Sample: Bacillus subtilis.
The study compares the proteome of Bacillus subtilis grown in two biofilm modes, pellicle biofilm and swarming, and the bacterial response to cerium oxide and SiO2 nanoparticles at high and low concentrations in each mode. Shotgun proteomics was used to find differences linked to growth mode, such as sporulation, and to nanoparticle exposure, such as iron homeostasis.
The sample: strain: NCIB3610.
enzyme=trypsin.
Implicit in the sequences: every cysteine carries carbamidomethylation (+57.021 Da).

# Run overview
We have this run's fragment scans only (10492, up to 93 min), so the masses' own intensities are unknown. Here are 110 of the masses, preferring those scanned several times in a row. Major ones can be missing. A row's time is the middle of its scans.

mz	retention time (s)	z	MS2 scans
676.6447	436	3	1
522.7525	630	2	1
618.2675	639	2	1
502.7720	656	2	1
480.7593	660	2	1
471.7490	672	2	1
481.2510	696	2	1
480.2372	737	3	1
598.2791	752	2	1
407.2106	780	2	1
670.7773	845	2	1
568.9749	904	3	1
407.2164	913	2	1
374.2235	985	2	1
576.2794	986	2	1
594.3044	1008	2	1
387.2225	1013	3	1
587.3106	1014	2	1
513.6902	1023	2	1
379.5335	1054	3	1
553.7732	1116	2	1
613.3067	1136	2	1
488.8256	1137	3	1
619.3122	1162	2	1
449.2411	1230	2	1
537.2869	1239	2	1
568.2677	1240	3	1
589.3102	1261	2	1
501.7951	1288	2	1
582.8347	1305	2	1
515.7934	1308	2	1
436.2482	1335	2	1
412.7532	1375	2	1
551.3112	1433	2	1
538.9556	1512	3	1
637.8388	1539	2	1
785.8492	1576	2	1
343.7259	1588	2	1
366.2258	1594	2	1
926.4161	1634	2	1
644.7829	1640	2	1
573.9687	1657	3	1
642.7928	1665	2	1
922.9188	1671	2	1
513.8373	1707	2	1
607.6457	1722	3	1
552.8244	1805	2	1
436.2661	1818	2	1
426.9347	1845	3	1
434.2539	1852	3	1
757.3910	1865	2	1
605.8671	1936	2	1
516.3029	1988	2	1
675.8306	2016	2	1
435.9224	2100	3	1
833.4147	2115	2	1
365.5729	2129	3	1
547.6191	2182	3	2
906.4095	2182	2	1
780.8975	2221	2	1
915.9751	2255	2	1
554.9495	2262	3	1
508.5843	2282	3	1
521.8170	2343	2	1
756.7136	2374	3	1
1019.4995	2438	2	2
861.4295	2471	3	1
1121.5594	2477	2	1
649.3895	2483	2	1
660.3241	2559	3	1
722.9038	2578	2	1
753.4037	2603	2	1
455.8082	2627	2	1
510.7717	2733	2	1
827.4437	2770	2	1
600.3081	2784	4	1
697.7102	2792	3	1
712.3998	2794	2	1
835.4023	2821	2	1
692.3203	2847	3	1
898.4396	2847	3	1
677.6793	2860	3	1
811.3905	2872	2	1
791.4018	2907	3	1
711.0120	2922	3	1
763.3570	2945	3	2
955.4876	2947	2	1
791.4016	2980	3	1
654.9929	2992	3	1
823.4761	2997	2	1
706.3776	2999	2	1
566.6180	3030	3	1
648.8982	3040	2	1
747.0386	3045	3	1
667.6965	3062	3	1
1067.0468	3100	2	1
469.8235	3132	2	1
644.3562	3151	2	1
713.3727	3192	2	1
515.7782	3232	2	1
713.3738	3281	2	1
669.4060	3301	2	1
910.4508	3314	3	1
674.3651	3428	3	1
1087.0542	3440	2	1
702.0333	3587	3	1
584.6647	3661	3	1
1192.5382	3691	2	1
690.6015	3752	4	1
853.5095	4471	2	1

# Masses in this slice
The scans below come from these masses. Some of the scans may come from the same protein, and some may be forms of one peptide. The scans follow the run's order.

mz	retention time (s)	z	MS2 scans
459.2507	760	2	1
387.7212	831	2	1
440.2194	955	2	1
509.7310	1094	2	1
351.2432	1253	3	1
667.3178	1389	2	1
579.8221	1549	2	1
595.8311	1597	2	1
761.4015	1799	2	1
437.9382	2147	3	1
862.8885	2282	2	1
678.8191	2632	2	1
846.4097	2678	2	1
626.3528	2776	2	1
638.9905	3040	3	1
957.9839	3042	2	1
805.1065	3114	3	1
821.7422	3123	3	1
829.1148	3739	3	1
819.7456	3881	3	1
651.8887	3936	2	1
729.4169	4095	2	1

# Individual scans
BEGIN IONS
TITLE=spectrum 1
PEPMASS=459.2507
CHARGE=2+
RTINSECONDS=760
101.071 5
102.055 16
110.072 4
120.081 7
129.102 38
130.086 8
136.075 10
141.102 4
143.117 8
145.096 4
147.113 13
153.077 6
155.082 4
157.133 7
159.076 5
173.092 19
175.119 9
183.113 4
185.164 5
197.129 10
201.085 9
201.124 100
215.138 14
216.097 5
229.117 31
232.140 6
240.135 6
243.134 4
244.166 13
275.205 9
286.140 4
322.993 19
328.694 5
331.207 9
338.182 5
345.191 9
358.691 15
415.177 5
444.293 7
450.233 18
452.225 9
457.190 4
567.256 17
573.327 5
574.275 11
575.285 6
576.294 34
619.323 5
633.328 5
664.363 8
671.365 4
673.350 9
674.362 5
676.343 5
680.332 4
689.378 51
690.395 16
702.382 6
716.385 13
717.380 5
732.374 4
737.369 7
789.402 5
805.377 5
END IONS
Sequence: DILGDEKK
Certainty: high, 90%
Other contenders: none in contention
Peak labels: y1+ = 147.113 | y2+ = 275.205 | y5+ = 576.294 | y6+ = 689.378 | y6++ = 345.191 | b2+ = 229.117 | y1-H2O+ = 129.102 | y1-NH3+ = 130.086 | y6-H2O+ = 671.365 | a2+ = 201.124 | internal-LGD = 286.140 | internal-LGDE = 415.177 | Imm-E = 102.055

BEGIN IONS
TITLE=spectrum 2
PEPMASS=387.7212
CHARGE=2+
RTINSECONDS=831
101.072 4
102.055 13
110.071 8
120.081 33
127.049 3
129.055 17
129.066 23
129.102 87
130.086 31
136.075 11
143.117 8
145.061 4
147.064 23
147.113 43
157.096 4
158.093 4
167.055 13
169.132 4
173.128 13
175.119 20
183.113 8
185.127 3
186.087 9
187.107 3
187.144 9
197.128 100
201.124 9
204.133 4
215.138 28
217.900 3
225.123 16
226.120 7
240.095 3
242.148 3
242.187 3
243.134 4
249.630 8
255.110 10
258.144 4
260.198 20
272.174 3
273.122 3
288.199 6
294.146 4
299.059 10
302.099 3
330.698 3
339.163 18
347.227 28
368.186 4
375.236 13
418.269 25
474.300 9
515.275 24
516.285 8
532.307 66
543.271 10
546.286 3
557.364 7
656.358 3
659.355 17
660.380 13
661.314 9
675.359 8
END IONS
Sequence: EINASLK
Certainty: high, 95%
Other contenders: none in contention
Peak labels: y1+ = 147.113 | y2+ = 260.198 | y3+ = 347.227 | y4+ = 418.269 | y5+ = 532.307 | b2+ = 243.134 | y1-H2O+ = 129.102 | y1-NH3+ = 130.086 | y2-H2O+ = 242.187 | y4-NH3++ = 201.124 | y5-NH3+ = 515.275 | y5-NH3++ = 258.144 | b2-H2O+ = 225.123 | b3-H2O+ = 339.163 | a1+ = 102.055 | a2+ = 215.138 | internal-NAS-H2O = 255.110 | internal-NAS = 273.122

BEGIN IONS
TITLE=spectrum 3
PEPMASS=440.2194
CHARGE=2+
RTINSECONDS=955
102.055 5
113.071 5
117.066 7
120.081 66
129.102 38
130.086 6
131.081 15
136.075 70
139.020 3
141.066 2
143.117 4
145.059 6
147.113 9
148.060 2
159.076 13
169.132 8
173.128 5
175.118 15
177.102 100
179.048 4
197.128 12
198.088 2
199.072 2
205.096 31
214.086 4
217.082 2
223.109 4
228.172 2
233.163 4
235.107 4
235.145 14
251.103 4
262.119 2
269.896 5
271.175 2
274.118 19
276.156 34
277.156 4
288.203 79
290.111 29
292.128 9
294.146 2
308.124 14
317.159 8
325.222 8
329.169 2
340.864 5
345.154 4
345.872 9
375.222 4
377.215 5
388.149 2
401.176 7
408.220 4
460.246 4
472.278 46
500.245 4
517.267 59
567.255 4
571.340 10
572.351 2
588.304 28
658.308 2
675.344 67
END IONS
Sequence: GFSAGGDIR
Certainty: very high, 99%
Other contenders: none in contention
Peak labels: y1+ = 175.118 | y2+ = 288.203 | y4+ = 460.246 | y5+ = 517.267 | y6+ = 588.304 | y7+ = 675.344 | b2+ = 205.096 | b3+ = 292.128 | y2-NH3+ = 271.175 | y5-NH3+ = 500.245 | y7-NH3+ = 658.308 | y7-H2O++ = 329.169 | b3-H2O+ = 274.118 | b4-H2O+ = 345.154 | a2+ = 177.102 | internal-SA-CO = 131.081 | internal-SA-H2O = 141.066 | internal-SA = 159.076 | internal-FS = 235.107 | Imm-F = 120.081

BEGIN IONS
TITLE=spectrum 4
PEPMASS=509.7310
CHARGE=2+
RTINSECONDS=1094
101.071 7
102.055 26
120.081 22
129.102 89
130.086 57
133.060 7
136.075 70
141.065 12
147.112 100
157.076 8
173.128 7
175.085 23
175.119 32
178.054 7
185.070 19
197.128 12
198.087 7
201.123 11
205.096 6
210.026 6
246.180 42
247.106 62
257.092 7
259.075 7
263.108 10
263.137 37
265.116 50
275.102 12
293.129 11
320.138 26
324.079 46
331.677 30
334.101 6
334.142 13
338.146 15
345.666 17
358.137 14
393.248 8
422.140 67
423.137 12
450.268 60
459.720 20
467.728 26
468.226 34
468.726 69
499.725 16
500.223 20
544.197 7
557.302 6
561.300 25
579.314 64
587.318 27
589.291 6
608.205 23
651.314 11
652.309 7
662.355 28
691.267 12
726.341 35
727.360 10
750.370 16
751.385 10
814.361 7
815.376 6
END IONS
Sequence: EYM(+15.99)EGFVK
Certainty: very high, 99%
Other contenders: none in contention
Peak labels: y1+ = 147.112 | y2+ = 246.180 | y3+ = 393.248 | y4+ = 450.268 | y5+ = 579.314 | y6+ = 726.341 | y1-H2O+ = 129.102 | y1-NH3+ = 130.086 | y5-H2O+ = 561.300 | b2-H2O+ = 275.102 | b3-H2O+ = 422.140 | b5-H2O+ = 608.205 | a1+ = 102.055 | a2+ = 265.116 | internal-GF = 205.096 | Imm-F = 120.081 | Imm-Y = 136.075

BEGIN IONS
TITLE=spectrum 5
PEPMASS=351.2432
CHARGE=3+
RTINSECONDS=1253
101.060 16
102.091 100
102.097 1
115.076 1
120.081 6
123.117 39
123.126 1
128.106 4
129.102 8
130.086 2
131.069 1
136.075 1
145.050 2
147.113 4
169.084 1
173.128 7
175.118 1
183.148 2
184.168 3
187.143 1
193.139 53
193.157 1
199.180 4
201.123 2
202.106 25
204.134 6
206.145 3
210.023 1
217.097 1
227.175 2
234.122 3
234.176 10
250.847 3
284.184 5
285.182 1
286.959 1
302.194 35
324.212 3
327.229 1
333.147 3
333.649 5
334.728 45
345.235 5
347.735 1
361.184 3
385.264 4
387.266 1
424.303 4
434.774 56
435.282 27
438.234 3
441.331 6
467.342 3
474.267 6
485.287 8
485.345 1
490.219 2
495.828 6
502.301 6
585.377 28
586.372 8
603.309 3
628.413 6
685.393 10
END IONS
Sequence: unidentified

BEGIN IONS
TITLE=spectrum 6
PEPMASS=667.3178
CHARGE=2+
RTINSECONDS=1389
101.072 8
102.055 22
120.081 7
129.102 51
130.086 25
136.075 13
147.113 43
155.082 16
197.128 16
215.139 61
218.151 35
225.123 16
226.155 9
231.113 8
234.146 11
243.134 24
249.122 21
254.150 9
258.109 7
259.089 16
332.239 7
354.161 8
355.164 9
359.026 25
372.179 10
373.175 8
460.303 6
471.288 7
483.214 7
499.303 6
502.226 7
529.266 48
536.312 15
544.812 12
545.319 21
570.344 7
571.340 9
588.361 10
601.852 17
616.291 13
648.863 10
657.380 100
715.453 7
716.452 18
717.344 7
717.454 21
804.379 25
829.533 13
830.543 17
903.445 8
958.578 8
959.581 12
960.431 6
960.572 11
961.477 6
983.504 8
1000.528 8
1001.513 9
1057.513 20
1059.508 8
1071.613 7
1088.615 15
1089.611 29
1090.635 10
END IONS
Sequence: not identified

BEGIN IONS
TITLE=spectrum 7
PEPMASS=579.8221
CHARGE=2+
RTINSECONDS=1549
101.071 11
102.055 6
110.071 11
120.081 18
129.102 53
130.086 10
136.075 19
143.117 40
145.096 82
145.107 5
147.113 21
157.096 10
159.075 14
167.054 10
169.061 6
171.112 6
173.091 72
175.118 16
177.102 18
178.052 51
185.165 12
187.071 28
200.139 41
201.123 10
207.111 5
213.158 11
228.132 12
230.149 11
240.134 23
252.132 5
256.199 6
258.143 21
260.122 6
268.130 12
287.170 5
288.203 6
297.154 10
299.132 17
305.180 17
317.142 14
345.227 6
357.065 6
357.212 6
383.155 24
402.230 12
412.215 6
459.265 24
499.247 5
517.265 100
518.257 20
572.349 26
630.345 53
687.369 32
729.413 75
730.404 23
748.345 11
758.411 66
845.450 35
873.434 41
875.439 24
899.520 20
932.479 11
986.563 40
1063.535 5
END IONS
Sequence: TASGIVLPDSAK
Certainty: very high, 99%
Other contenders: none in contention
Peak labels: y1+ = 147.113 | y3+ = 305.180 | y5+ = 517.265 | y6+ = 630.345 | y7+ = 729.413 | y9+ = 899.520 | y10+ = 986.563 | b2+ = 173.091 | b3+ = 260.122 | b4+ = 317.142 | y1-H2O+ = 129.102 | y1-NH3+ = 130.086 | y2-H2O+ = 200.139 | y2-NH3+ = 201.123 | y3-H2O+ = 287.170 | y5-H2O+ = 499.247 | b4-H2O+ = 299.132 | b5-H2O+ = 412.215 | a2+ = 145.096 | internal-SGI-H2O = 240.134 | internal-SGI = 258.143 | internal-SGIV = 357.212

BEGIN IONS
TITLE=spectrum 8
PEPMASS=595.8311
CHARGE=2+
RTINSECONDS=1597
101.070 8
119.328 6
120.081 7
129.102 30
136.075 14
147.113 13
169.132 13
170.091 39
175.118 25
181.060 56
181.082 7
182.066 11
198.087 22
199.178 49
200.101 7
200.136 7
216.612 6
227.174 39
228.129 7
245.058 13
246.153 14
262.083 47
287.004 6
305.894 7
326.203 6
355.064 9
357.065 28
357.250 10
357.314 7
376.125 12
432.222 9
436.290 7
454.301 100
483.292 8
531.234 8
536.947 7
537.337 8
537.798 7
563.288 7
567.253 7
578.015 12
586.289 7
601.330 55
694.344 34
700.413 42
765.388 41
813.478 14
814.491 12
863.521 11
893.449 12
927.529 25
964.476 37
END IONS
Sequence: LLAQAVYGEAR
Certainty: very high, 99%
Other contenders: none in contention
Peak labels: y1+ = 175.118 | y2+ = 246.153 | y4+ = 432.222 | y6+ = 694.344 | y7+ = 765.388 | y8+ = 893.449 | y9+ = 964.476 | b2+ = 227.174 | a2+ = 199.178 | Imm-Q = 101.070 | Imm-Y = 136.075

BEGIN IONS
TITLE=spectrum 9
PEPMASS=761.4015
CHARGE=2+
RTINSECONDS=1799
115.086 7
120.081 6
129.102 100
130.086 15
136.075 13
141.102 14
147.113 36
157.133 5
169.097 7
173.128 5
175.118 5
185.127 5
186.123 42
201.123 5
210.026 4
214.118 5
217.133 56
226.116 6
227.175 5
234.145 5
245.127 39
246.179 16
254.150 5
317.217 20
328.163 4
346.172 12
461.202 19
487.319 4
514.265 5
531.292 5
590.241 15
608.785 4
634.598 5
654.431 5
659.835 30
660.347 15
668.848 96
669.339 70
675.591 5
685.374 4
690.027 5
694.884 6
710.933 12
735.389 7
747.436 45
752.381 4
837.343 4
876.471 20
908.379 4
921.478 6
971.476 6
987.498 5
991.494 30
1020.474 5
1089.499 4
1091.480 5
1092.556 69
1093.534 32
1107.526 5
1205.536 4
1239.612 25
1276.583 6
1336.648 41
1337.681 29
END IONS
Sequence: GKPFTDEPYGIAVK
Certainty: very high, 99%
Other contenders: none in contention
Peak labels: y1+ = 147.113 | y2+ = 246.179 | y3+ = 317.217 | y5+ = 487.319 | y7+ = 747.436 | y8+ = 876.471 | y9+ = 991.494 | y10+ = 1092.556 | y11+ = 1239.612 | y12++ = 668.848 | b2+ = 186.123 | b5+ = 531.292 | y1-H2O+ = 129.102 | y1-NH3+ = 130.086 | y12-H2O++ = 659.835 | b2-NH3+ = 169.097 | b5-NH3+ = 514.265 | precursor-H2O++ = 752.381 | internal-IA-CO = 157.133 | internal-IA = 185.127 | internal-PF-CO = 217.133 | internal-PF = 245.127 | internal-PFT-H2O = 328.163 | internal-PFT = 346.172 | internal-PFTD = 461.202 | internal-PFTDE = 590.241 | Imm-F = 120.081 | Imm-Y = 136.075

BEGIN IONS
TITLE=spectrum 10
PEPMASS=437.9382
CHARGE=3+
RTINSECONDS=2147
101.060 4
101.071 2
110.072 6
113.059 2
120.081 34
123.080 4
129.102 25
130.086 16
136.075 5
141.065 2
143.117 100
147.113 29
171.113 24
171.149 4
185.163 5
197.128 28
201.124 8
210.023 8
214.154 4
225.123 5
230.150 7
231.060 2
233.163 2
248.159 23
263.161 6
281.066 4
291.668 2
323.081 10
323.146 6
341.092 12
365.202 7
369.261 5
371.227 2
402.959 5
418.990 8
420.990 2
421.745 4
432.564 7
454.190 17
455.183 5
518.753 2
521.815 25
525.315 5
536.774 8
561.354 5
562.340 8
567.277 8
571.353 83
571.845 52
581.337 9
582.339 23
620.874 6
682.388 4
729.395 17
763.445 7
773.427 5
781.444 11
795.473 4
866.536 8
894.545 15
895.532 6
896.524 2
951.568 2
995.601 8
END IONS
Sequence: AVVLRPDLSLTK
Certainty: very high, 99%
Other contenders: none in contention
Peak labels: y1+ = 147.113 | y2+ = 248.159 | y5+ = 561.354 | y7+ = 773.427 | y9++ = 521.815 | y10++ = 571.353 | y11++ = 620.874 | b2+ = 171.113 | b9+ = 951.568 | y1-H2O+ = 129.102 | y1-NH3+ = 130.086 | y2-H2O+ = 230.150 | y10-H2O++ = 562.340 | a2+ = 143.117 | internal-LS = 201.124 | internal-VLR = 369.261

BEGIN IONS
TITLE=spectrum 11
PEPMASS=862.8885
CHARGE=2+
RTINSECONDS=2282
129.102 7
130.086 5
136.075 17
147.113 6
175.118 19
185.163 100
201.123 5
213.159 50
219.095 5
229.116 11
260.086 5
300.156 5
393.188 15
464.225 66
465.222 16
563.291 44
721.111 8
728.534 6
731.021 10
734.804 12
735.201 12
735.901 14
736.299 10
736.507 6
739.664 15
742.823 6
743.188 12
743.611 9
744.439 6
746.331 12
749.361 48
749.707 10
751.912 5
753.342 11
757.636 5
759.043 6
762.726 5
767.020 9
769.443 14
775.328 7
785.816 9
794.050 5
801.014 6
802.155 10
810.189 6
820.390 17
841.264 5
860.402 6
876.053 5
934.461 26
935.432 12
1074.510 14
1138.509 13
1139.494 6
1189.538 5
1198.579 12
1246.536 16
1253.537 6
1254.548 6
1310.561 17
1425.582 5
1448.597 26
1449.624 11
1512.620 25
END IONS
Sequence: no confident match

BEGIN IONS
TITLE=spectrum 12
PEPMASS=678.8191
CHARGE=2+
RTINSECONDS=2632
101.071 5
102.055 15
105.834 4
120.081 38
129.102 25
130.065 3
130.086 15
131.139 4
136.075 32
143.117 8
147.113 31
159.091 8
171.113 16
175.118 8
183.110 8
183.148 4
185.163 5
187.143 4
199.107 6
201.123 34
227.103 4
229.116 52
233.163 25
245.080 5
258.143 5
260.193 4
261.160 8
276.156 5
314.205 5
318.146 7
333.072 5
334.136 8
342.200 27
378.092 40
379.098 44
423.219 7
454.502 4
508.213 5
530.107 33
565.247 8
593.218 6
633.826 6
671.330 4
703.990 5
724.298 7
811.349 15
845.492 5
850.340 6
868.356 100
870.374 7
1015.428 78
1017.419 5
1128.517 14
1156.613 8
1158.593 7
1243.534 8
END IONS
Sequence: LDIFGSGEDFEK
Certainty: very high, 99%
Other contenders: none in contention
Peak labels: y1+ = 147.113 | y2+ = 276.156 | y3+ = 423.219 | y6+ = 724.298 | y7+ = 811.349 | y8+ = 868.356 | y9+ = 1015.428 | y9++ = 508.213 | y10+ = 1128.517 | y11+ = 1243.534 | b2+ = 229.116 | b3+ = 342.200 | y1-H2O+ = 129.102 | y1-NH3+ = 130.086 | y2-H2O+ = 258.143 | y8-H2O+ = 850.340 | a2+ = 201.123 | a3+ = 314.205 | internal-IF-CO = 233.163 | internal-IF = 261.160 | Imm-E = 102.055 | Imm-F = 120.081

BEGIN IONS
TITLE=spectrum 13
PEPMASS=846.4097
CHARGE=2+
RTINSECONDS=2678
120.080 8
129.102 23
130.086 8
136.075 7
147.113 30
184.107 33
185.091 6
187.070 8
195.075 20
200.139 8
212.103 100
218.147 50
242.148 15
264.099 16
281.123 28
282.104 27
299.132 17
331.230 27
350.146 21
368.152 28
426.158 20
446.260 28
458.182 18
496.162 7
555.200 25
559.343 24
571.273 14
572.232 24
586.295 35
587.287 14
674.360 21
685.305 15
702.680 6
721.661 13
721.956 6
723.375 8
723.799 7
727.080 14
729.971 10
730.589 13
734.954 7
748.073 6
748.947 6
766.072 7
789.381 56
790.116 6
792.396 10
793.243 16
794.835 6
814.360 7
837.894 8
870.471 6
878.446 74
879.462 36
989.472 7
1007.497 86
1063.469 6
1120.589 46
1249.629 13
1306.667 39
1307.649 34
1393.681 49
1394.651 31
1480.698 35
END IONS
Sequence: NPSSGEIEGFDIDIAK
Certainty: very high, 99%
Other contenders: none in contention
Peak labels: y1+ = 147.113 | y2+ = 218.147 | y3+ = 331.230 | y4+ = 446.260 | y5+ = 559.343 | y6+ = 674.360 | y8+ = 878.446 | y9+ = 1007.497 | y10+ = 1120.589 | y11+ = 1249.629 | y12+ = 1306.667 | y13+ = 1393.681 | y14+ = 1480.698 | y15++ = 789.381 | b2+ = 212.103 | b3+ = 299.132 | b6+ = 572.232 | b7+ = 685.305 | b8+ = 814.360 | y1-H2O+ = 129.102 | y1-NH3+ = 130.086 | y2-H2O+ = 200.139 | b2-NH3+ = 195.075 | b3-H2O+ = 281.123 | b3-NH3+ = 282.104 | b4-H2O+ = 368.152 | b5-NH3+ = 426.158 | b6-NH3+ = 555.200 | a2+ = 184.107 | precursor-NH3++ = 837.894 | internal-PS = 185.091 | internal-GE = 187.070 | internal-PSSGEI = 571.273 | Imm-F = 120.080

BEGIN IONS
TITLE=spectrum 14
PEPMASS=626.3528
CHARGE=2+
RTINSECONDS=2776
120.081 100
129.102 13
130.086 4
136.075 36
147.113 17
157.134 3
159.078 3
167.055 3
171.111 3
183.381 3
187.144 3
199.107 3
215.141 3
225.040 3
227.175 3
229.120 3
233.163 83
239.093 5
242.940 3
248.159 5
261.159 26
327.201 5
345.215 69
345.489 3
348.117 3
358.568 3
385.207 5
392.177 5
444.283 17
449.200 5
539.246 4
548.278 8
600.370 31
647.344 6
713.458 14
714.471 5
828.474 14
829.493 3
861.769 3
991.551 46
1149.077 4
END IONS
Sequence: FLYDIGVVPTK
Certainty: very high, 99%
Other contenders: none in contention
Peak labels: y1+ = 147.113 | y2+ = 248.159 | y3+ = 345.215 | y4+ = 444.283 | y6+ = 600.370 | y7+ = 713.458 | y8+ = 828.474 | y9+ = 991.551 | b2+ = 261.159 | b4+ = 539.246 | y1-H2O+ = 129.102 | y1-NH3+ = 130.086 | y3-H2O+ = 327.201 | a2+ = 233.163 | internal-PT = 199.107 | internal-DI = 229.120 | internal-DIGV = 385.207 | internal-YDIG = 449.200 | Imm-F = 120.081 | Imm-Y = 136.075

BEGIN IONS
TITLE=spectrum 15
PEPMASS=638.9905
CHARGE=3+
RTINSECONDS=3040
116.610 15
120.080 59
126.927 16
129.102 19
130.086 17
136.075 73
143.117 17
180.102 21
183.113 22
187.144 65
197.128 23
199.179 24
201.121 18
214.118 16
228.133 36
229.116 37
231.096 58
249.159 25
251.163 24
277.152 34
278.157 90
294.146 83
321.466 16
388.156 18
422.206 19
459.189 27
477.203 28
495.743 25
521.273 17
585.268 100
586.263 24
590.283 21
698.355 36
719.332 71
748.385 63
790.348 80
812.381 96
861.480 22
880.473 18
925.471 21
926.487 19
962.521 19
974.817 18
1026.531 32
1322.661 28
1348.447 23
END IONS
Sequence: LM(+15.99)DTIEAVTLNLYQM(+15.99)K
Certainty: very high, 98%
Other contenders: none in contention
Peak labels: y2+ = 294.146 | y3+ = 422.206 | y4+ = 585.268 | y5+ = 698.355 | y7+ = 925.471 | y8+ = 1026.531 | b4+ = 477.203 | b5+ = 590.283 | b6+ = 719.332 | y1-H2O+ = 129.102 | y1-NH3+ = 130.086 | y4-CH4SO+ = 521.273 | y7-CH4SO+ = 861.480 | b2-CH4SO+ = 197.128 | b4-H2O+ = 459.189 | b9-CH4SO+ = 926.487 | Imm-Y = 136.075

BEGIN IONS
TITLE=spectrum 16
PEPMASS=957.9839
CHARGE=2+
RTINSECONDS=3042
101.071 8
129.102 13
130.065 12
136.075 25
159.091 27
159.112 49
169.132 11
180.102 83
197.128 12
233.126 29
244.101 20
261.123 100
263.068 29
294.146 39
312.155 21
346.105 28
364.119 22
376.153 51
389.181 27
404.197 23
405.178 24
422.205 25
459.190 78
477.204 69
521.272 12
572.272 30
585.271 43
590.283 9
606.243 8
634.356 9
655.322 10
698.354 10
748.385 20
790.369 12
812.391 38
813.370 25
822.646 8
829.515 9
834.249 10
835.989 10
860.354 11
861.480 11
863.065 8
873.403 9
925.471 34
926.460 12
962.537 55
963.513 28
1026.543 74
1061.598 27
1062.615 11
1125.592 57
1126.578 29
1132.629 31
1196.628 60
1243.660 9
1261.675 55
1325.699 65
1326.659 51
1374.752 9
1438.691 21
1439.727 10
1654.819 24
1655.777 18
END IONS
Same neutral mass as scan 15, at another charge and at about the same time. Recurring here: that scan's b4+, b5+, y2+, y3+, y4+, y5+, y7+ and y8+.
Sequence: LM(+15.99)DTIEAVTLNLYQM(+15.99)K
Certainty: very high, 99%
Other contenders: none in contention
Peak labels: y2+ = 294.146 | y3+ = 422.205 | y4+ = 585.271 | y5+ = 698.354 | y6+ = 812.391 | y7+ = 925.471 | y8+ = 1026.543 | y9+ = 1125.592 | y10+ = 1196.628 | y11+ = 1325.699 | y14+ = 1654.819 | b2+ = 261.123 | b3+ = 376.153 | b4+ = 477.204 | b5+ = 590.283 | b7+ = 790.369 | y1-H2O+ = 129.102 | y3-H2O+ = 404.197 | y3-NH3+ = 405.178 | y4-CH4SO+ = 521.272 | y5-CH4SO+ = 634.356 | y7-CH4SO+ = 861.480 | y9-CH4SO+ = 1061.598 | y10-CH4SO+ = 1132.629 | y11-CH4SO+ = 1261.675 | y12-CH4SO+ = 1374.752 | b2-CH4SO+ = 197.128 | b3-CH4SO+ = 312.155 | b4-H2O+ = 459.190 | b5-H2O+ = 572.272 | internal-M(+15.99)D = 263.068 | internal-M(+15.99)DT-H2O = 346.105 | internal-M(+15.99)DT = 364.119 | Imm-Q = 101.071 | Imm-Y = 136.075

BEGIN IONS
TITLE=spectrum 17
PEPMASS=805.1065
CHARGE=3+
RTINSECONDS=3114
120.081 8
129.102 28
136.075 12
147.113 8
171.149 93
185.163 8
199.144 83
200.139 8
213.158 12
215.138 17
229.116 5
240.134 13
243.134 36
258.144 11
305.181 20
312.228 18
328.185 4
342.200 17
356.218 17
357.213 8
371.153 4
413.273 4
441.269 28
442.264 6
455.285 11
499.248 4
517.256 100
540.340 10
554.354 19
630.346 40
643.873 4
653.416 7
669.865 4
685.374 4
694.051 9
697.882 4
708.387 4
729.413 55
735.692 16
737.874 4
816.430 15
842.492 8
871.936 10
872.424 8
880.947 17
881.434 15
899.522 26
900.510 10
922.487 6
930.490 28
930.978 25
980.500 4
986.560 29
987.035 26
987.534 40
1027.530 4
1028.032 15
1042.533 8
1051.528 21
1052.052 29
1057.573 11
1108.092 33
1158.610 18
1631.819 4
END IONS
Compared with scan 7, this peptide measures about 1254.67 Da heavier. Recurring here: that scan's y1+, y3+, y5+, y6+, y7+, y9+ and y10+.
Sequence: VVIELVESEEKTASGIVLPDSAK
Certainty: very high, 99%
Other contenders: none in contention
Peak labels: y1+ = 147.113 | y3+ = 305.181 | y5+ = 517.256 | y6+ = 630.346 | y7+ = 729.413 | y8+ = 842.492 | y9+ = 899.522 | y10+ = 986.560 | y11+ = 1057.573 | y13++ = 643.873 | y14++ = 708.387 | y16+ = 1631.819 | y16++ = 816.430 | y17++ = 880.947 | y18++ = 930.490 | y19++ = 987.035 | y20++ = 1051.528 | y21++ = 1108.092 | b2+ = 199.144 | b3+ = 312.228 | b4+ = 441.269 | b5+ = 554.354 | b6+ = 653.416 | y1-H2O+ = 129.102 | y2-H2O+ = 200.139 | y5-H2O+ = 499.248 | y17-H2O++ = 871.936 | y17-NH3++ = 872.424 | y20-H2O++ = 1042.533 | b12-H2O++ = 669.865 | a2+ = 171.149 | a4+ = 413.273 | internal-VI-CO = 185.163 | internal-VI = 213.158 | internal-IE-CO = 215.138 | internal-VE = 229.116 | internal-EK-H2O = 240.134 | internal-IE = 243.134 | internal-EK = 258.144 | internal-VIE = 342.200 | internal-IEL = 356.218 | internal-SGIV = 357.213 | internal-PDSA = 371.153 | internal-VIEL = 455.285 | y19++ isotope = 987.534

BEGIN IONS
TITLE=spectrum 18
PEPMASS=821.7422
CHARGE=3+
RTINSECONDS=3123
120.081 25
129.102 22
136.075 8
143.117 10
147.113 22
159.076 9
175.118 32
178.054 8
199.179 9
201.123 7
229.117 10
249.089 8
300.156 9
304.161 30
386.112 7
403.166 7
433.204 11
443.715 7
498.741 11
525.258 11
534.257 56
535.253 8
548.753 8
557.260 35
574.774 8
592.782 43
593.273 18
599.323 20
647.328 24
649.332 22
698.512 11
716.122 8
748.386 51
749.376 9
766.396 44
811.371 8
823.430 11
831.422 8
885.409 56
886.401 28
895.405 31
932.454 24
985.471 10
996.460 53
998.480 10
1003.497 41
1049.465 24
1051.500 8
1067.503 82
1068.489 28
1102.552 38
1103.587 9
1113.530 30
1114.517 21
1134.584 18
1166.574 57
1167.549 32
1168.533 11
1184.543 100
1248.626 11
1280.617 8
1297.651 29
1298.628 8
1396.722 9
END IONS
Sequence: IPM(+15.99)LQNGDIDAIVATM(+15.99)TITEER
Certainty: very high, 99%
Other contenders: none in contention
Peak labels: y1+ = 175.118 | y2+ = 304.161 | y3+ = 433.204 | y4+ = 534.257 | y5+ = 647.328 | y6+ = 748.386 | y7+ = 895.405 | y8+ = 996.460 | y8++ = 498.741 | y9+ = 1067.503 | y10+ = 1166.574 | b5+ = 599.323 | b8+ = 885.409 | b9+ = 998.480 | b10+ = 1113.530 | b11+ = 1184.543 | b12+ = 1297.651 | b13+ = 1396.722 | y7-CH4SO+ = 831.422 | y9-H2O++ = 525.258 | y10-H2O++ = 574.774 | b11-NH3+ = 1167.549 | b12-NH3+ = 1280.617 | internal-DI-CO = 201.123 | internal-DI = 229.117 | internal-TM(+15.99) = 249.089 | internal-IDA = 300.156

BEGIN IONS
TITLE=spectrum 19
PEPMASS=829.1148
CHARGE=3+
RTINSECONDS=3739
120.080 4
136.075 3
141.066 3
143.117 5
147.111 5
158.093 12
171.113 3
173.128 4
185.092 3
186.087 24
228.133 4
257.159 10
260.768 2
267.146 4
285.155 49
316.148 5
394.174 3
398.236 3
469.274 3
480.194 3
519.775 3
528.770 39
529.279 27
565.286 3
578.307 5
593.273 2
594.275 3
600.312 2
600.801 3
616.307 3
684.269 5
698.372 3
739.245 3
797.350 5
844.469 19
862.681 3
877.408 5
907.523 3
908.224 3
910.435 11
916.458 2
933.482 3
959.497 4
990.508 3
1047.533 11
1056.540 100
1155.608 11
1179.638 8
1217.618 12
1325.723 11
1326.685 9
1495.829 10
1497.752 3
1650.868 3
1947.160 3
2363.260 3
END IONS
Sequence: NAVLAM(+15.99)NFIGIGLVPDGGGHYLLK
Certainty: very high, 99%
Other contenders: none in contention
Peak labels: y1+ = 147.111 | y8+ = 844.469 | y9+ = 959.497 | y10+ = 1056.540 | y10++ = 528.770 | y11+ = 1155.608 | y11++ = 578.307 | y13+ = 1325.723 | y15+ = 1495.829 | b2+ = 186.087 | b3+ = 285.155 | b4+ = 398.236 | b5+ = 469.274 | b6+ = 616.307 | b8+ = 877.408 | b9+ = 990.508 | b10+ = 1047.533 | b12+ = 1217.618 | y10-H2O++ = 519.775 | b3-H2O+ = 267.146 | a2+ = 158.093 | a3+ = 257.159 | internal-AV-CO = 143.117 | internal-AV = 171.113 | internal-GIG = 228.133 | Imm-F = 120.080 | Imm-Y = 136.075

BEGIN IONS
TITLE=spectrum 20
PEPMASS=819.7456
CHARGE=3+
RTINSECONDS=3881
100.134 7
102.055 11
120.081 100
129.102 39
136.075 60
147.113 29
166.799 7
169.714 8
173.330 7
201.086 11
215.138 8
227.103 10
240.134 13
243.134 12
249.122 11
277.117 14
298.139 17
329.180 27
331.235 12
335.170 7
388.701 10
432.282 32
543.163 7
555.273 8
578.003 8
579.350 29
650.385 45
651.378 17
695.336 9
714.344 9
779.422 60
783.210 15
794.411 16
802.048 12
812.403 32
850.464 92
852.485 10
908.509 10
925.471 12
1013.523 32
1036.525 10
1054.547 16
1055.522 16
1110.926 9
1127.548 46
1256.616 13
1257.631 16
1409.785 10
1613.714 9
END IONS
Sequence: EKAPEASVLEFENYAEAFTALK
Certainty: very high, 99%
Other contenders: none in contention
Peak labels: y1+ = 147.113 | y3+ = 331.235 | y4+ = 432.282 | y5+ = 579.350 | y6+ = 650.385 | y7+ = 779.422 | y8+ = 850.464 | y9+ = 1013.523 | y11+ = 1256.616 | b3+ = 329.180 | b5+ = 555.273 | b8+ = 812.403 | b10+ = 1054.547 | y1-H2O+ = 129.102 | b2-H2O+ = 240.134 | b7-H2O+ = 695.336 | b8-H2O+ = 794.411 | b10-H2O+ = 1036.525 | b13-NH3++ = 714.344 | a1+ = 102.055 | internal-EA = 201.086 | internal-LE-CO = 215.138 | internal-PE = 227.103 | internal-LE = 243.134 | internal-FT = 249.122 | internal-EF = 277.117 | internal-APE = 298.139 | Imm-F = 120.081 | Imm-Y = 136.075

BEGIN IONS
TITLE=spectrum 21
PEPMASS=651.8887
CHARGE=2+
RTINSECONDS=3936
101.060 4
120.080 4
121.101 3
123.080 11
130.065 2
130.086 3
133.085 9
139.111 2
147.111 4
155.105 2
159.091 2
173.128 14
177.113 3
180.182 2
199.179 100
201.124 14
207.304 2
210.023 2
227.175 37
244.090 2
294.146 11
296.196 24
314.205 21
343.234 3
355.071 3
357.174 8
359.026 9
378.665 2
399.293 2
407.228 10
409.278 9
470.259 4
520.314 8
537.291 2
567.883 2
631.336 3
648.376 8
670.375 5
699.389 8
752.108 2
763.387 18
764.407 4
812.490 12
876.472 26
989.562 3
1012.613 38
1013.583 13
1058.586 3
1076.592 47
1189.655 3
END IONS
Sequence: IISILDQLLM(+15.99)K
Certainty: very high, 99%
Other contenders: none in contention
Peak labels: y1+ = 147.111 | y2+ = 294.146 | y3+ = 407.228 | y4+ = 520.314 | y5+ = 648.376 | y6+ = 763.387 | y7+ = 876.472 | y8+ = 989.562 | y9+ = 1076.592 | b2+ = 227.175 | b3+ = 314.205 | y1-NH3+ = 130.086 | y3-CH4SO+ = 343.234 | y5-NH3+ = 631.336 | y9-H2O+ = 1058.586 | b3-H2O+ = 296.196 | b4-H2O+ = 409.278 | a2+ = 199.179 | internal-IS-CO = 173.128 | internal-IS = 201.124 | internal-DQ = 244.090 | internal-LDQ = 357.174 | internal-ILDQ = 470.259

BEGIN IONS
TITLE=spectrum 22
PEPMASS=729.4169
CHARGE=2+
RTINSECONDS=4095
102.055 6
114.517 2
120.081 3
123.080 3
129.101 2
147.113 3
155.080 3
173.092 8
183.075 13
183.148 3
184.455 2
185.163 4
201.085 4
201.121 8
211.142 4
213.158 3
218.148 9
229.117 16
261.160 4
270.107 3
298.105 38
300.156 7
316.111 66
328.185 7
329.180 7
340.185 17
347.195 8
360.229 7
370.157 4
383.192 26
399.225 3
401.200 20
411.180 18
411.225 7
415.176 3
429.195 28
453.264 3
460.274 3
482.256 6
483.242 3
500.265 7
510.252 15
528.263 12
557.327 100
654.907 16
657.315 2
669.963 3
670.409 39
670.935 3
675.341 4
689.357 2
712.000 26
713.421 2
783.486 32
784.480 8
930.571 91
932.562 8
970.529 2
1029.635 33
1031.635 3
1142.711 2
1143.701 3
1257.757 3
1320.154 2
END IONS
Sequence: EADLVFLLPLEAK
Certainty: very high, 99%
Other contenders: none in contention
Peak labels: y1+ = 147.113 | y2+ = 218.148 | y3+ = 347.195 | y4+ = 460.274 | y5+ = 557.327 | y6+ = 670.409 | y7+ = 783.486 | y8+ = 930.571 | y9+ = 1029.635 | y10+ = 1142.711 | y11+ = 1257.757 | b2+ = 201.085 | b3+ = 316.111 | b4+ = 429.195 | b5+ = 528.263 | b6+ = 675.341 | y1-H2O+ = 129.101 | y2-NH3+ = 201.121 | y3-H2O+ = 329.180 | b2-H2O+ = 183.075 | b3-H2O+ = 298.105 | b4-H2O+ = 411.180 | b5-H2O+ = 510.252 | b6-H2O+ = 657.315 | a1+ = 102.055 | a2+ = 173.092 | a4+ = 401.200 | a5+ = 500.265 | internal-LP-CO = 183.148 | internal-LV-CO = 185.163 | internal-LP = 211.142 | internal-LV = 213.158 | internal-DL = 229.117 | internal-FL = 261.160 | internal-ADL = 300.156 | internal-DLV = 328.185 | internal-PLE = 340.185 | internal-LVF = 360.229 | internal-PLEA = 411.225 | Imm-F = 120.081

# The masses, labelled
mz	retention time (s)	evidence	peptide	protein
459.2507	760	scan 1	DILGDEKK	glnH
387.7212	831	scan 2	EINASLK	glnH
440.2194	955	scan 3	GFSAGGDIR	yhaR
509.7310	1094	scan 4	EYM(+15.99)EGFVK	leuS
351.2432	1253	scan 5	unknown	-
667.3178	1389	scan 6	unknown	-
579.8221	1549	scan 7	TASGIVLPDSAK	groES
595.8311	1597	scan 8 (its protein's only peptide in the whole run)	LLAQAVYGEAR	sleB (rests on one peptide)
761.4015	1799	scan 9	GKPFTDEPYGIAVK	glnH
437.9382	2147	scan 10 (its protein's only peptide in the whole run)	AVVLRPDLSLTK	aroH (rests on one peptide)
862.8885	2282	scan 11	unknown	-
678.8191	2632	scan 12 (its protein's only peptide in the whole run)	LDIFGSGEDFEK	tagE (rests on one peptide)
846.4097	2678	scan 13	NPSSGEIEGFDIDIAK	glnH
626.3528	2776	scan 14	FLYDIGVVPTK	leuS
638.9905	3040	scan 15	LM(+15.99)DTIEAVTLNLYQM(+15.99)K	yhaR
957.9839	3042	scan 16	LM(+15.99)DTIEAVTLNLYQM(+15.99)K	yhaR
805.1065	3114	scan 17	VVIELVESEEKTASGIVLPDSAK	groES
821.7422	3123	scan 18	IPM(+15.99)LQNGDIDAIVATM(+15.99)TITEER	glnH
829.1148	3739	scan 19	NAVLAM(+15.99)NFIGIGLVPDGGGHYLLK	yhaR
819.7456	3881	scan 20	EKAPEASVLEFENYAEAFTALK	glnH
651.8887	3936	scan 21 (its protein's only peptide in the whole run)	IISILDQLLM(+15.99)K	ydjI (rests on one peptide)
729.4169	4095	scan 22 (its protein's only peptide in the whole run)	EADLVFLLPLEAK	ecsB (rests on one peptide)

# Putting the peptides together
- Scans 1, 2, 9, 13, 18 and 20: 6 peptides of ABC transporter glutamine-binding protein GlnH (glnH, O34563). These scans cover residues 63-78, 83-90, 102-123, 174-195, 223-236 and 245-251 of its 273 residues.
- Scans 3, 15, 16 and 19: 3 peptides of Putative enoyl-CoA hydratase/isomerase YhaR (yhaR, O07533). These scans cover residues 57-65, 79-94 and 124-147 of its 255 residues.
- Scans 4 and 14: 2 peptides of Leucine--tRNA ligase (leuS, P36430). These scans cover residues 547-557 and 696-703 of its 804 residues.
- Scans 7 and 17: 2 peptides of Co-chaperonin GroES (groES, P28599). These scans cover residues 9-31 of its 94 residues.